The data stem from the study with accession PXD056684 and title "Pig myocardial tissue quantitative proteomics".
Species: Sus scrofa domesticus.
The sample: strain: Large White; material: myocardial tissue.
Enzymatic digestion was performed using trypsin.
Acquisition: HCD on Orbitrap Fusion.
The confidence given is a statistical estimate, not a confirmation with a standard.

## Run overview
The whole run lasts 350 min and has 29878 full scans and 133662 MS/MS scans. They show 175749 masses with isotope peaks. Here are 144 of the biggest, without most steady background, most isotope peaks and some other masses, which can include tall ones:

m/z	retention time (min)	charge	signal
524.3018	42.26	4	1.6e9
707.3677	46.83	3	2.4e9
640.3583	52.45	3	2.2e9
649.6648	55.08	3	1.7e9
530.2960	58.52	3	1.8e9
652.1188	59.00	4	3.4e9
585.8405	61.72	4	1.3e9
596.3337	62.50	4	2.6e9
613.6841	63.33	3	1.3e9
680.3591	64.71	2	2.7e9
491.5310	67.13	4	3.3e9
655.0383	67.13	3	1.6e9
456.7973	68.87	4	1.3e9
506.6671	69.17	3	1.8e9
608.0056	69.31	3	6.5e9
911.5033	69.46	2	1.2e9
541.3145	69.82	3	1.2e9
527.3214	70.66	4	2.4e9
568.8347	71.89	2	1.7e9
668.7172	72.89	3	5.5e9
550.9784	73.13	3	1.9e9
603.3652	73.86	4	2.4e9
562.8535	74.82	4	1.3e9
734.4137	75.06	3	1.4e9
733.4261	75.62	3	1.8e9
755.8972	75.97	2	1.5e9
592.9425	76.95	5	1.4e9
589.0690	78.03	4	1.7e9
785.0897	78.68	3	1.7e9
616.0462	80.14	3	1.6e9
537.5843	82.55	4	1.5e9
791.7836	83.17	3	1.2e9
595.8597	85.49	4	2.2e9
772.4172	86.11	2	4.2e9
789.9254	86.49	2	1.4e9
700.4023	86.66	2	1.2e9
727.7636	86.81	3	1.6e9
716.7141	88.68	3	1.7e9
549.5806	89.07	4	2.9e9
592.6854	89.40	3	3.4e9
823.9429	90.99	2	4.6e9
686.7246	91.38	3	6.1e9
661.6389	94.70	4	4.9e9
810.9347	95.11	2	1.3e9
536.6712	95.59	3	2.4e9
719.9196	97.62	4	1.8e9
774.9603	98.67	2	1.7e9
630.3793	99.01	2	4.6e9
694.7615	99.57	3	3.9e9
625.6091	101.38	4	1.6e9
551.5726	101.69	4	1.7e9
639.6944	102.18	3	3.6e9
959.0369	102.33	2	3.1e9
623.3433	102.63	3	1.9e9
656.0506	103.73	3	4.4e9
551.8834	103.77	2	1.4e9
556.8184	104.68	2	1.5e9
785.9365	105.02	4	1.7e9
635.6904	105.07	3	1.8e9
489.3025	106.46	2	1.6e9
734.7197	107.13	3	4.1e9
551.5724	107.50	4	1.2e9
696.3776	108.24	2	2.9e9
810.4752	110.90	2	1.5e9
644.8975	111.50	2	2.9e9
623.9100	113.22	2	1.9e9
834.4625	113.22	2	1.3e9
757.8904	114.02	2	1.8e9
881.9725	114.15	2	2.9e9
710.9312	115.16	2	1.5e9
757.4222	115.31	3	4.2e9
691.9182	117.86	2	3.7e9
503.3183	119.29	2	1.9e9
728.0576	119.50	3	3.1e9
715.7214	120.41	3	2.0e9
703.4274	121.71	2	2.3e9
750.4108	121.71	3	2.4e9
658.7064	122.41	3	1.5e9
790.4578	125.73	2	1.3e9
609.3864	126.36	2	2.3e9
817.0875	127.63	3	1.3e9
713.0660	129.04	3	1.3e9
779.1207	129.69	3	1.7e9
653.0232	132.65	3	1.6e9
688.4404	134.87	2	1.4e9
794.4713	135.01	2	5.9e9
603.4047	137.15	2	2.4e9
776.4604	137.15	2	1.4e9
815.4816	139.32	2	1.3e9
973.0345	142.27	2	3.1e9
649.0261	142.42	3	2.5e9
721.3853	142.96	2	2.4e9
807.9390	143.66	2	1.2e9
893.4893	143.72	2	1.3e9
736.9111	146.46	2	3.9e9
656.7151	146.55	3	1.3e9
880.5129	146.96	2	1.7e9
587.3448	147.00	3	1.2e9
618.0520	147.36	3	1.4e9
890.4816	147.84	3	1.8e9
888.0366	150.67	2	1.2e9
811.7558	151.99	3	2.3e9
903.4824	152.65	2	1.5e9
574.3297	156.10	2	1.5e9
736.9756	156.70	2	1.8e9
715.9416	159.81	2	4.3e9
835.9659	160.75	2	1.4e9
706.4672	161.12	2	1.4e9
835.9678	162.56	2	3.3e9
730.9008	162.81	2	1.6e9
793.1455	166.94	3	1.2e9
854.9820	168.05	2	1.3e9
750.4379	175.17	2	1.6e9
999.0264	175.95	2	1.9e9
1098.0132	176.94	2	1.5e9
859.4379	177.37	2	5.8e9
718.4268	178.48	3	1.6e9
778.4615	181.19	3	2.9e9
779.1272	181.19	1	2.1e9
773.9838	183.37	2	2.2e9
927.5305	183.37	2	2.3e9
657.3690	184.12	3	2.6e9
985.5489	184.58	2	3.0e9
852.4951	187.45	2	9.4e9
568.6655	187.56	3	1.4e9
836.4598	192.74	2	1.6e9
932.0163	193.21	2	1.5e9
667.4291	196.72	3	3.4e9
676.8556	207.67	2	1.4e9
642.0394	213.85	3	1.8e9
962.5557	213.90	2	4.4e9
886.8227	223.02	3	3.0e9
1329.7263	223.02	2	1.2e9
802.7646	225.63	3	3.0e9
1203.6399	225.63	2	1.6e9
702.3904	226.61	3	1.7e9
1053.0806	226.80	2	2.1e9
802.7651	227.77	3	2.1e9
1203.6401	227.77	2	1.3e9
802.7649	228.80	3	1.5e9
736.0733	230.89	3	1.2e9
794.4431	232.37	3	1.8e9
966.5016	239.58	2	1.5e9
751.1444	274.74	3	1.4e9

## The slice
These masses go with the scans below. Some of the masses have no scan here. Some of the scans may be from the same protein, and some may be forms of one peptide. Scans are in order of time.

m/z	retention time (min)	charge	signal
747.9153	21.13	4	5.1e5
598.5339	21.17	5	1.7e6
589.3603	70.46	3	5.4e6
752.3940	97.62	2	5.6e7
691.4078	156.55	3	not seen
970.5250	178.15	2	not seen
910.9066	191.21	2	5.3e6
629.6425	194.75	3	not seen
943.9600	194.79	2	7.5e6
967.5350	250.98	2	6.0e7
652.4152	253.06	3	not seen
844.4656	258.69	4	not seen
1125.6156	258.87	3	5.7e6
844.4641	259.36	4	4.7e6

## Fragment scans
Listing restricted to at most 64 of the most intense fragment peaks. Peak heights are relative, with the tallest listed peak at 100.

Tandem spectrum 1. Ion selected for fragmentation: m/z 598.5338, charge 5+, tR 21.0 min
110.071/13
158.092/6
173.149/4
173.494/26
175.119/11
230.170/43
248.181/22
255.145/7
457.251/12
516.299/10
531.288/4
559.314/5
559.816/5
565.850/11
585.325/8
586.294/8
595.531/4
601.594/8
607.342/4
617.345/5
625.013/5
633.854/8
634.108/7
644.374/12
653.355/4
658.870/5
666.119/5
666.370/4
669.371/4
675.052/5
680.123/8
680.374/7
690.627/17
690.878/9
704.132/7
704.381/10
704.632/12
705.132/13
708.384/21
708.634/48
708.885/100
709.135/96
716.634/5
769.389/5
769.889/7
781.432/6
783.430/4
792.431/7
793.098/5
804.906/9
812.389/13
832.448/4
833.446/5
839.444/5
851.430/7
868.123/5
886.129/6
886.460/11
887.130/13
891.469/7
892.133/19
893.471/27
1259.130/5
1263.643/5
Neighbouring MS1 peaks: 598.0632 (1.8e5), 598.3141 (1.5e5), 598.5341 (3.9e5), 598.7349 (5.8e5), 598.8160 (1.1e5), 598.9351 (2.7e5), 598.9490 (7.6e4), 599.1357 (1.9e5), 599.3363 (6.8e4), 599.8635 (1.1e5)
Labelled peaks:
y1-NH3+ 158.092
y1+ 175.119
tag ion 230.170
y2-NH3+ 255.145
y4+ 457.251
b6++ 559.314
b6++ isotope 559.816
y8++ 585.325
y5+ 586.294
b10+++ 607.342
y7+ 812.389
Potential peptides:
* (+229.16)-SANK(+229.16)EESEK(+229.16)EK(+229.16)PEEQGPR | 90%
From: Ryanodine receptor 2 (A0A4X1UPM2)

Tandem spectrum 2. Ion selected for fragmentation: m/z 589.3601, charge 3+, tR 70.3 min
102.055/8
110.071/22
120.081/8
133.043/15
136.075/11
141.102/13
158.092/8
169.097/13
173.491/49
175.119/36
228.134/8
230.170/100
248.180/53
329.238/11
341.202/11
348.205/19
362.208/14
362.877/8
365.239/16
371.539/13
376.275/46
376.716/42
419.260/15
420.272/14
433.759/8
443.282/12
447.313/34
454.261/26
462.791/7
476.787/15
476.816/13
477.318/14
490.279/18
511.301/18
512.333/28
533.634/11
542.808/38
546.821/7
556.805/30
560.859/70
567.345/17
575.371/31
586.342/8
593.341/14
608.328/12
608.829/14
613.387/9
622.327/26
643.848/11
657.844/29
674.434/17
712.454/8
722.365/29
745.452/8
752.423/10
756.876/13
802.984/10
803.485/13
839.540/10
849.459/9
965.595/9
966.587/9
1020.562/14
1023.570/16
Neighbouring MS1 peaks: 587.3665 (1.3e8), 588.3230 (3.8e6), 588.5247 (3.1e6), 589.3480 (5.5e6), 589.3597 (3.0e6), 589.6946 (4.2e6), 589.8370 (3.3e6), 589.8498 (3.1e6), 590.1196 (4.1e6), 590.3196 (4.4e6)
Labelled peaks:
imm(H) 110.071
tag ion 230.170
b4++ 348.205
y1+ 376.275
b5++ 376.716
y2+ 447.313
b2+ 454.261
b7++ 490.279
b8++ 546.821
b3+ 567.345
y3+ 575.371
y4+ 674.434
b5+ 752.423
Potential peptides:
* (+229.16)-SHIQGINLVQAK(+229.16) | 99%
From: Large ribosomal subunit protein bL12m (A0A8D0SYT6)
Another precursor seems to contribute: (+229.16)-VNLGVGAYR (2+), giving y1+ 175.119, b2+ 443.282, b4+ 613.387, y6+ 622.327, b5+ 712.454, y8+ 849.459

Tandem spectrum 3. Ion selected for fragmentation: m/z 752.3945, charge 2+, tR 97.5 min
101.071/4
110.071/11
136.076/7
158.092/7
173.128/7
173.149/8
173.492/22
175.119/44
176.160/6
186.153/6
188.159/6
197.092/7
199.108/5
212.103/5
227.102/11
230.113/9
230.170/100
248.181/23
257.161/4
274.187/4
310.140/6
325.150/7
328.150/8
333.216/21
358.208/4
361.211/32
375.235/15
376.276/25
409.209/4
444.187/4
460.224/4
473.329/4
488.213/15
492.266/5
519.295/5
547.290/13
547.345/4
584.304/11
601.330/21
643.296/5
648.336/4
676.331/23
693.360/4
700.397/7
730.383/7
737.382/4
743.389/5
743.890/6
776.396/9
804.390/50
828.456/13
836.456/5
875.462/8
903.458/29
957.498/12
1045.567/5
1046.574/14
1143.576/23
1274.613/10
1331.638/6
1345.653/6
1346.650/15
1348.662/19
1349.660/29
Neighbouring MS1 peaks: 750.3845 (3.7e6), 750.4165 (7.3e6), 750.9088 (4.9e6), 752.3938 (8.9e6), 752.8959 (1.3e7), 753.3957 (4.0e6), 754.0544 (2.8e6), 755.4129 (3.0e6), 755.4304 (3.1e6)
Labelled peaks:
imm(Q) 101.071
y1-NH3+ 158.092
y1+ 175.119
int(PE-CO) 199.108
int(PE) 227.102
tag ion 230.170
y2-NH3+ 257.161
y2+ 274.187
int(PET-H2O) 310.140
int(PET) 328.150
a1+ 333.216
y3-NH3+ 358.208
b1+ 361.211
y3+ 375.235
int(WEQ) 444.187
a2+ 519.295
b2+ 547.290
y5-NH3+ 584.304
y5+ 601.330
a3+ 648.336
b3+ 676.331
y6+ 700.397
precursor-H2O++ 743.389
precursor-H2O++ isotope 743.890
a4+ 776.396
b4+ 804.390
y7+ 828.456
a5+ 875.462
b5+ 903.458
y8+ 957.498
y9+ 1143.576
Potential peptides:
* (+229.16)-MWEQVPETVR | 99%
From: a variant or close relative of D-beta-hydroxybutyrate dehydrogenase, mitochondrial (BDH1, A0A8D1QNX0)

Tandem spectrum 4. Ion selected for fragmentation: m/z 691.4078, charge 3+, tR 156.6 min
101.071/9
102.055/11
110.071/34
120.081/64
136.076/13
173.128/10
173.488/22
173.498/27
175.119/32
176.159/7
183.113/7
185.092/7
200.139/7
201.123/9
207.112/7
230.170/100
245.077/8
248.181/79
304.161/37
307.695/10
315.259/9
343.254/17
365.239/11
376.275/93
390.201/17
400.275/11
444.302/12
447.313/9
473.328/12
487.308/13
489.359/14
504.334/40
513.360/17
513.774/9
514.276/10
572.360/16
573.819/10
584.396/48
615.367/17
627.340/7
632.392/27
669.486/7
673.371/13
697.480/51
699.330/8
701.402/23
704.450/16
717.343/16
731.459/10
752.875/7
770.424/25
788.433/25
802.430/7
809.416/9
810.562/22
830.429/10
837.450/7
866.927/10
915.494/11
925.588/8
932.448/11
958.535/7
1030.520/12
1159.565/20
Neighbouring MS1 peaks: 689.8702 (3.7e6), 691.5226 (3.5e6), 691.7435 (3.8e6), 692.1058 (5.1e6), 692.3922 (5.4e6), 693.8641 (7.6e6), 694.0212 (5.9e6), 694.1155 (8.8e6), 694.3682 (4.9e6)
Labelled peaks:
imm(Q) 101.071
tag ion 230.170
a1+ 315.259
b1+ 343.254
y1+ 376.275
b2+ 400.275
y2-NH3+ 487.308
y2+ 504.334
b3+ 513.360
b4+ 584.396
y3-NH3+ 615.367
y3+ 632.392
a5+ 669.486
b5+ 697.480
y4+ 731.459
b6+ 810.562
b7+ 925.588
Potential peptides:
* (+229.16)-LGIAILN(+0.98)GGNSTVQQK(+229.16) | 95%
From: Ryanodine receptor 2 (A0A4X1UPM2)

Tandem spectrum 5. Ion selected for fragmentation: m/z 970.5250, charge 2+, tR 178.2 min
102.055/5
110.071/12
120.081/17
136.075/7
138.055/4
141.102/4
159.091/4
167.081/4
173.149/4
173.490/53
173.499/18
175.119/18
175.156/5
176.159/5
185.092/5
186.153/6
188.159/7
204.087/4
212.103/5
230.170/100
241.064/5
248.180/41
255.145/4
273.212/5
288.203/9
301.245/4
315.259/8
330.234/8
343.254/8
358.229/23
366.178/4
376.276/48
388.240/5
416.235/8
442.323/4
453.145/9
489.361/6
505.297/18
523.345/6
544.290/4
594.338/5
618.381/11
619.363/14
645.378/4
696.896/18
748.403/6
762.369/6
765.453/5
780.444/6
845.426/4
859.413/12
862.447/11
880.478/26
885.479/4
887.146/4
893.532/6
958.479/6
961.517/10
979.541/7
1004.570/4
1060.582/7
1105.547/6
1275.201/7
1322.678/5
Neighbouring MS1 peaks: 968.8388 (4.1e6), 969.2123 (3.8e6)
Labelled peaks:
imm(E) 102.055
imm(F) 120.081
tag ion 230.170
a1+ 330.234
b1+ 358.229
y1+ 376.276
b2+ 505.297
b3+ 618.381
y4+ 619.363
y5+ 748.403
b4+ 765.453
y6-NH3+ 845.426
y6+ 862.447
b5+ 880.478
y7+ 961.517
b6+ 979.541
y8+ 1060.582
y10+ 1322.678
Potential peptides:
* (+229.16)-QFIFDVVNEGGEK(+229.16) | 99%
From: Ryanodine receptor 2 (A0A4X1UPM2)

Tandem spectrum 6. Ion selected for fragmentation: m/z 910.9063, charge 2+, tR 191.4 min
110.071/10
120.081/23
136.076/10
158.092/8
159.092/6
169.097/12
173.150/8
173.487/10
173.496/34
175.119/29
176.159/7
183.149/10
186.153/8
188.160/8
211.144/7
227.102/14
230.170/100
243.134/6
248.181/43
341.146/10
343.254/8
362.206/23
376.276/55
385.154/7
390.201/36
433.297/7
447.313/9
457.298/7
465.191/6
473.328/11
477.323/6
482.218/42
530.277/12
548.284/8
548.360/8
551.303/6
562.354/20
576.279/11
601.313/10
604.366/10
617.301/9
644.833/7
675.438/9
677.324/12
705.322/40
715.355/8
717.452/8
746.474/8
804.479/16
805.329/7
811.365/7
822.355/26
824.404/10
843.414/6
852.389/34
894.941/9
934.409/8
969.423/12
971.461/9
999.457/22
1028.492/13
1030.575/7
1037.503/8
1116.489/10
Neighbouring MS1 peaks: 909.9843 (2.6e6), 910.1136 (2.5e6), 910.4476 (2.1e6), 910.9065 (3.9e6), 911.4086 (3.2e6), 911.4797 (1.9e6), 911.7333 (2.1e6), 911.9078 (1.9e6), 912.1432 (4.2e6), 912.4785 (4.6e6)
Labelled peaks:
imm(F) 120.081
y1-NH3+ 158.092
imm(W) 159.092
y1+ 175.119
tag ion 230.170
int(PAGD) 341.146
a1+ 362.206
b1+ 390.201
y3-NH3+ 465.191
y3+ 482.218
a2+ 548.284
b2+ 576.279
a3+ 677.324
b3+ 705.322
y7-NH3+ 805.329
y7+ 822.355
b4+ 852.389
y8+ 969.423
a5+ 971.461
b5+ 999.457
y9+ 1116.489
Potential peptides:
* (+229.16)-C(+57.02)WEFFPAGDC(+57.02)FR | 99%
From: Ryanodine receptor 2 (A0A4X1UPM2)

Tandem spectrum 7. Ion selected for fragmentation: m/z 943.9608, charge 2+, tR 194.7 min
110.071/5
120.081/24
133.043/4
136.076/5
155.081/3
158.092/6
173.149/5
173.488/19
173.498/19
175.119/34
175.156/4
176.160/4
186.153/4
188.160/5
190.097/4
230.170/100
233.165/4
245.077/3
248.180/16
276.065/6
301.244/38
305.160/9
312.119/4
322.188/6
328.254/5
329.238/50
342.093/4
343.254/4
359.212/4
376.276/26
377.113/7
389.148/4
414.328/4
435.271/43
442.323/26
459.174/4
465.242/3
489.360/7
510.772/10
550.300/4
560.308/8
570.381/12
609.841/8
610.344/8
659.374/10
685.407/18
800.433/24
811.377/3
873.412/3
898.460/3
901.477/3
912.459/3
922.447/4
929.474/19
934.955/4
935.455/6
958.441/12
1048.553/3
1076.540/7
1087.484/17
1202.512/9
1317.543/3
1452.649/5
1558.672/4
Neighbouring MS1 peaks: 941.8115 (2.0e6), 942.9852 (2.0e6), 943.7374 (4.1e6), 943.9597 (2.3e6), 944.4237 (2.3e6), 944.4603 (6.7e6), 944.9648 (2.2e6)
Labelled peaks:
imm(F) 120.081
imm(C(cam)) 133.043
y1-NH3+ 158.092
y1+ 175.119
tag ion 230.170
int(DE) 245.077
int(C(+57.02)D) 276.065
a1+ 301.244
y2-NH3+ 305.160
y2+ 322.188
b1+ 329.238
int(TC(+57.02)D) 377.113
int(C(+57.02)DL) 389.148
a2+ 414.328
y3+ 435.271
b2+ 442.323
y4+ 550.300
b3+ 570.381
b4+ 685.407
b5+ 800.433
y6+ 811.377
a6+ 901.477
b6-NH3+ 912.459
b6+ 929.474
precursor-H2O++ 934.955
precursor-NH3++ 935.455
y7+ 958.441
a7+ 1048.553
b7+ 1076.540
y8+ 1087.484
y9+ 1202.512
y10+ 1317.543
b10+ 1452.649
y12+ 1558.672
Potential peptides:
* (+229.16)-VLQDDEFTC(+57.02)DLFR | 99%
From: Ryanodine receptor 2 (A0A4X1UPM2)

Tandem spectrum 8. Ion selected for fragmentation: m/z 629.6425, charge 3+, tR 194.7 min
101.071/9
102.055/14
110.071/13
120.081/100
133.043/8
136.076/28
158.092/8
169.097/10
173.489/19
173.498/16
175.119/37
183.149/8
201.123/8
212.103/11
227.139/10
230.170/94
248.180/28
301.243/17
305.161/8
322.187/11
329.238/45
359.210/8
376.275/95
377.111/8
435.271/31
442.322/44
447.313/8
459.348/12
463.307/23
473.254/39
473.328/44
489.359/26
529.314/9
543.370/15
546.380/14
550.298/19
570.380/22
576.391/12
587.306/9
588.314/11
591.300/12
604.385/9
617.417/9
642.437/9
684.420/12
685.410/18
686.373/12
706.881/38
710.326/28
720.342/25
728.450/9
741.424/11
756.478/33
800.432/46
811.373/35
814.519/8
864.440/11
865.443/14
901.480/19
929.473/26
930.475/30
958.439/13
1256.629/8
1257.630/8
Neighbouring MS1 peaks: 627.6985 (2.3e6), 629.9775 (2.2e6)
Same neutral mass as scan 7, in a different charge state and at about the same time. Recurring here: that scan's b5+, b6+, y1+, y2+, y3+, y4+, y6+ and y7+.
Labelled peaks:
imm(Q) 101.071
imm(E) 102.055
imm(F) 120.081
imm(C(cam)) 133.043
y1-NH3+ 158.092
y1+ 175.119
tag ion 230.170
a1+ 301.243
y2-NH3+ 305.161
y2+ 322.187
b1+ 329.238
int(TC(+57.02)D) 377.111
y3+ 435.271
b2+ 442.322
y4+ 550.298
b3+ 570.380
b4+ 685.410
y5+ 710.326
b5+ 800.432
y6+ 811.373
a6+ 901.480
b6+ 929.473
b6+ isotope 930.475
y7+ 958.439
Potential peptides:
* (+229.16)-VLQDDEFTC(+57.02)DLFR | 99%
From: Ryanodine receptor 2 (A0A4X1UPM2)

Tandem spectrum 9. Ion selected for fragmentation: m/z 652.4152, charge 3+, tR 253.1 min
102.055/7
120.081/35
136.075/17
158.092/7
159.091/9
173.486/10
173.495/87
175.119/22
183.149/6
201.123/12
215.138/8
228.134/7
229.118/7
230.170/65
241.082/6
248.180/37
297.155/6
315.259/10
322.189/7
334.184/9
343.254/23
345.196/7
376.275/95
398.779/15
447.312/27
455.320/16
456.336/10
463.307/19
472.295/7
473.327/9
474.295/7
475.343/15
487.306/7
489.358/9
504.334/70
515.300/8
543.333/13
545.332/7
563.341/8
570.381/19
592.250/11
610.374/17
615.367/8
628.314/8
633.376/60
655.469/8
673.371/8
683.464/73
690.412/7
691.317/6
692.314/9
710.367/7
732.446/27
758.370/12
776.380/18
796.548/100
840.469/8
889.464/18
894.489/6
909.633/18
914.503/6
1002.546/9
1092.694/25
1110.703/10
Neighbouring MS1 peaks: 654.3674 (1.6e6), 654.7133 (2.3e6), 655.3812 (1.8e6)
Labelled peaks:
imm(E) 102.055
int(SL) 201.123
int(IGG) 228.134
int(VE) 229.118
tag ion 230.170
a1+ 315.259
b1+ 343.254
y1+ 376.275
y2+ 447.312
b2+ 456.336
y3-NH3+ 487.306
y3+ 504.334
b4+ 570.381
y4-H2O+ 615.367
y4+ 633.376
a5+ 655.469
b5+ 683.464
y5+ 732.446
b6+ 796.548
b7+ 909.633
b10-H2O+ 1092.694
b10+ 1110.703
Potential peptides:
* (+229.16)-IIGGLLLGGSLVEGAK(+229.16) | 99%
From: Ryanodine receptor 2 (A0A4X1UPM2)

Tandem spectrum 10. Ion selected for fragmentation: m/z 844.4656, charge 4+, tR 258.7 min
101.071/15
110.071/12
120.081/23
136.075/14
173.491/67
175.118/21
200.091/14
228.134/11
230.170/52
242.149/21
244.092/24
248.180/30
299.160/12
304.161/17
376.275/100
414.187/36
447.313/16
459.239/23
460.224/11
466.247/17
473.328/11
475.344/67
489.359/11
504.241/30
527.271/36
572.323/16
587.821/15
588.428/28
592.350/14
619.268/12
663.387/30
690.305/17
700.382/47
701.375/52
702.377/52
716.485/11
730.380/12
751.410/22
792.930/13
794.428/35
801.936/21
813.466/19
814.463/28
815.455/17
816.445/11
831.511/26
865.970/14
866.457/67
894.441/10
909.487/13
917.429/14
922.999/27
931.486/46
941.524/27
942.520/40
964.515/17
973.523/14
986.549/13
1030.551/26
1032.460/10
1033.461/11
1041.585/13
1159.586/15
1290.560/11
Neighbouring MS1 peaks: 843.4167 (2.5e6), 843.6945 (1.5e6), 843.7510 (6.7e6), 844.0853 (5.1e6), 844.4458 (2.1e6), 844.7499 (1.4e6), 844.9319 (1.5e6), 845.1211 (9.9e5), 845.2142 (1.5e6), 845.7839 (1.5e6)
Labelled peaks:
imm(Q) 101.071
tag ion 230.170
y1+ 376.275
y2+ 475.344
b6++ 587.821
y3+ 588.428
y4+ 716.485
b9++ 751.410
b10-H2O++ 792.930
b10++ 801.936
y12-H2O++ 813.466
y5+ 831.511
b11++ 866.457
b12++ 922.999
b13-H2O++ 964.515
b13++ 973.523
b14++ 1030.551
b16++ 1159.586
Potential peptides:
* (+229.16)-LEDK(+229.16)DDLDVTELTNEELLDQLVK(+229.16) | 99%
From: Thymopoietin isoform alpha (A0A480K8F1)
Another precursor seems to contribute: (+229.16)-NDLQLQVQAEQDNLADAEER (3+), giving y1+ 175.118, y2+ 304.161, b2+ 459.239, y4+ 504.241, b3+ 572.323, y5+ 619.268, y6+ 690.305, b4+ 700.382, y8+ 917.429, b6+ 941.524, y9+ 1032.460

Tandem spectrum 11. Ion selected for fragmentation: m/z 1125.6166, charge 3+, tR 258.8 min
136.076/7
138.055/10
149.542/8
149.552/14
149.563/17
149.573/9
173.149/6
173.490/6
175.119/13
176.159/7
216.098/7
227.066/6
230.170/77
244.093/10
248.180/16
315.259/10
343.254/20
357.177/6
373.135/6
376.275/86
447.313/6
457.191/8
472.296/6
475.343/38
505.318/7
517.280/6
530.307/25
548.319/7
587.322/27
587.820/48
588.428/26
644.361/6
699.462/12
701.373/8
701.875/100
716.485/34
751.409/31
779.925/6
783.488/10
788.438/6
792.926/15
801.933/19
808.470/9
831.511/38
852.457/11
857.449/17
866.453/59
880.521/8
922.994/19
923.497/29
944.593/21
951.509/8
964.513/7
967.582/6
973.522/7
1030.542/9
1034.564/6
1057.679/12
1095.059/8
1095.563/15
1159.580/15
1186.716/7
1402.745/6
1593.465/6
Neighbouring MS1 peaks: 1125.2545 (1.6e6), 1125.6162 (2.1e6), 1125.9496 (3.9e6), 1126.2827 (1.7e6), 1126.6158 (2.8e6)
Same neutral mass as scan 10, in a different charge state and at about the same time. The peaks in common include scan 10's b13++, b14++, b16++, y1+, y2+, y3+, y4+ and y5+.
Labelled peaks:
int(TN) 216.098
tag ion 230.170
int(NE) 244.093
a1+ 315.259
b1+ 343.254
int(LDQ) 357.177
int(NEE) 373.135
y1+ 376.275
b2+ 472.296
y2+ 475.343
b5++ 530.307
b3+ 587.322
b6++ 587.820
y3+ 588.428
b7++ 644.361
y4-NH3+ 699.462
b8++ 701.875
y4+ 716.485
b9++ 751.409
b10-H2O++ 792.926
b10++ 801.933
y5+ 831.511
b11-H2O++ 857.449
b11++ 866.453
b12++ 922.994
b12++ isotope 923.497
b13-H2O++ 964.513
b13++ 973.522
b14++ 1030.542
y7+ 1057.679
b15++ 1095.059
b15++ isotope 1095.563
b16++ 1159.580
y8+ 1186.716
b8+ 1402.745
Potential peptides:
* (+229.16)-LEDK(+229.16)DDLDVTELTNEELLDQLVK(+229.16) | 99%
From: Thymopoietin isoform alpha (A0A480K8F1)

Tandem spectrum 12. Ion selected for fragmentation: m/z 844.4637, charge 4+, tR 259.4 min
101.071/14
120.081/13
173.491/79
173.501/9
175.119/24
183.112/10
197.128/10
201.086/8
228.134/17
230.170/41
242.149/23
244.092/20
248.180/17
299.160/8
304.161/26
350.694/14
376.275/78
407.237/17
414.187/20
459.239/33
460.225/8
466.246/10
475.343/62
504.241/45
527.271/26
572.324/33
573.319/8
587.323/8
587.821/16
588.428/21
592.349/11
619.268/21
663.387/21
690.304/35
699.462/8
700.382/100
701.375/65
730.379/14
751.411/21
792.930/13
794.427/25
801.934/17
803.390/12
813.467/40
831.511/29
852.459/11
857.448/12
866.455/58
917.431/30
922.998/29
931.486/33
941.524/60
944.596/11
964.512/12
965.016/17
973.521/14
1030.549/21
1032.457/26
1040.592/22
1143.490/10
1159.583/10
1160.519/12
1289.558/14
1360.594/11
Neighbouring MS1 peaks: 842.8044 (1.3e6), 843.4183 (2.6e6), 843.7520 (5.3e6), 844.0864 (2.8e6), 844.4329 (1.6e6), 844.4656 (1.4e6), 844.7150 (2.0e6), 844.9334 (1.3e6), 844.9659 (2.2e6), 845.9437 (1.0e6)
The same neutral mass as scan 11, at another charge. Recurring here: that scan's b12++, b13++, b14++, b16++, y1+, y2+, y3+ and y5+.
Labelled peaks:
imm(Q) 101.071
tag ion 230.170
y1+ 376.275
y2+ 475.343
b3+ 587.323
b6++ 587.821
y3+ 588.428
y4-NH3+ 699.462
b9++ 751.411
b10-H2O++ 792.930
b10++ 801.934
y12-H2O++ 813.467
y5+ 831.511
b11-H2O++ 857.448
b11++ 866.455
b12++ 922.998
b13-H2O++ 964.512
b13-NH3++ 965.016
b13++ 973.521
b14++ 1030.549
b16++ 1159.583
Potential peptides:
* (+229.16)-LEDK(+229.16)DDLDVTELTNEELLDQLVK(+229.16) | 99%
From: Thymopoietin isoform alpha (A0A480K8F1)
Another precursor seems to contribute: (+229.16)-NDLQLQVQAEQDNLADAEER (3+), giving y1+ 175.119, y2+ 304.161, b2+ 459.239, y4+ 504.241, b3+ 572.324, y5+ 619.268, y6+ 690.304, b4+ 700.382, y7+ 803.390, y8+ 917.431, b6+ 941.524, y9+ 1032.457, b7+ 1040.592, y10+ 1160.519, y11+ 1289.558, y12+ 1360.594

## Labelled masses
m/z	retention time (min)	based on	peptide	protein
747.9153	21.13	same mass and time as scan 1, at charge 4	(+229.16)-SANK(+229.16)EESEK(+229.16)EK(+229.16)PEEQGPR	Ryanodine receptor 2 (A0A4X1UPM2)
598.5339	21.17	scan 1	(+229.16)-SANK(+229.16)EESEK(+229.16)EK(+229.16)PEEQGPR	Ryanodine receptor 2 (A0A4X1UPM2)
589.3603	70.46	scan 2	(+229.16)-SHIQGINLVQAK(+229.16)	Large ribosomal subunit protein bL12m (A0A8D0SYT6)
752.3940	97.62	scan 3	(+229.16)-MWEQVPETVR	a variant or close relative of BDH1
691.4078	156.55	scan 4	(+229.16)-LGIAILN(+0.98)GGNSTVQQK(+229.16)	Ryanodine receptor 2 (A0A4X1UPM2)
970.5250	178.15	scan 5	(+229.16)-QFIFDVVNEGGEK(+229.16)	Ryanodine receptor 2 (A0A4X1UPM2)
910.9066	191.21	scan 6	(+229.16)-C(+57.02)WEFFPAGDC(+57.02)FR	Ryanodine receptor 2 (A0A4X1UPM2)
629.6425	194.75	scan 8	(+229.16)-VLQDDEFTC(+57.02)DLFR	Ryanodine receptor 2 (A0A4X1UPM2)
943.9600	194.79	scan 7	(+229.16)-VLQDDEFTC(+57.02)DLFR	Ryanodine receptor 2 (A0A4X1UPM2)
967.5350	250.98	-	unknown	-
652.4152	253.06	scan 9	(+229.16)-IIGGLLLGGSLVEGAK(+229.16)	Ryanodine receptor 2 (A0A4X1UPM2)
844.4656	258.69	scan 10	(+229.16)-LEDK(+229.16)DDLDVTELTNEELLDQLVK(+229.16)	Thymopoietin isoform alpha (A0A480K8F1)
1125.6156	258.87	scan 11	(+229.16)-LEDK(+229.16)DDLDVTELTNEELLDQLVK(+229.16)	Thymopoietin isoform alpha (A0A480K8F1)
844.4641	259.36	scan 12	(+229.16)-LEDK(+229.16)DDLDVTELTNEELLDQLVK(+229.16)	Thymopoietin isoform alpha (A0A480K8F1)

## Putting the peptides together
- Scans 1, 4, 5, 6, 7, 8 and 9: 6 peptides of Ryanodine receptor 2 (A0A4X1UPM2). These scans cover residues 3762-3777, 3830-3842, 4171-4183, 4215-4232, 4308-4323 and 4948-4959 of its 4967 residues.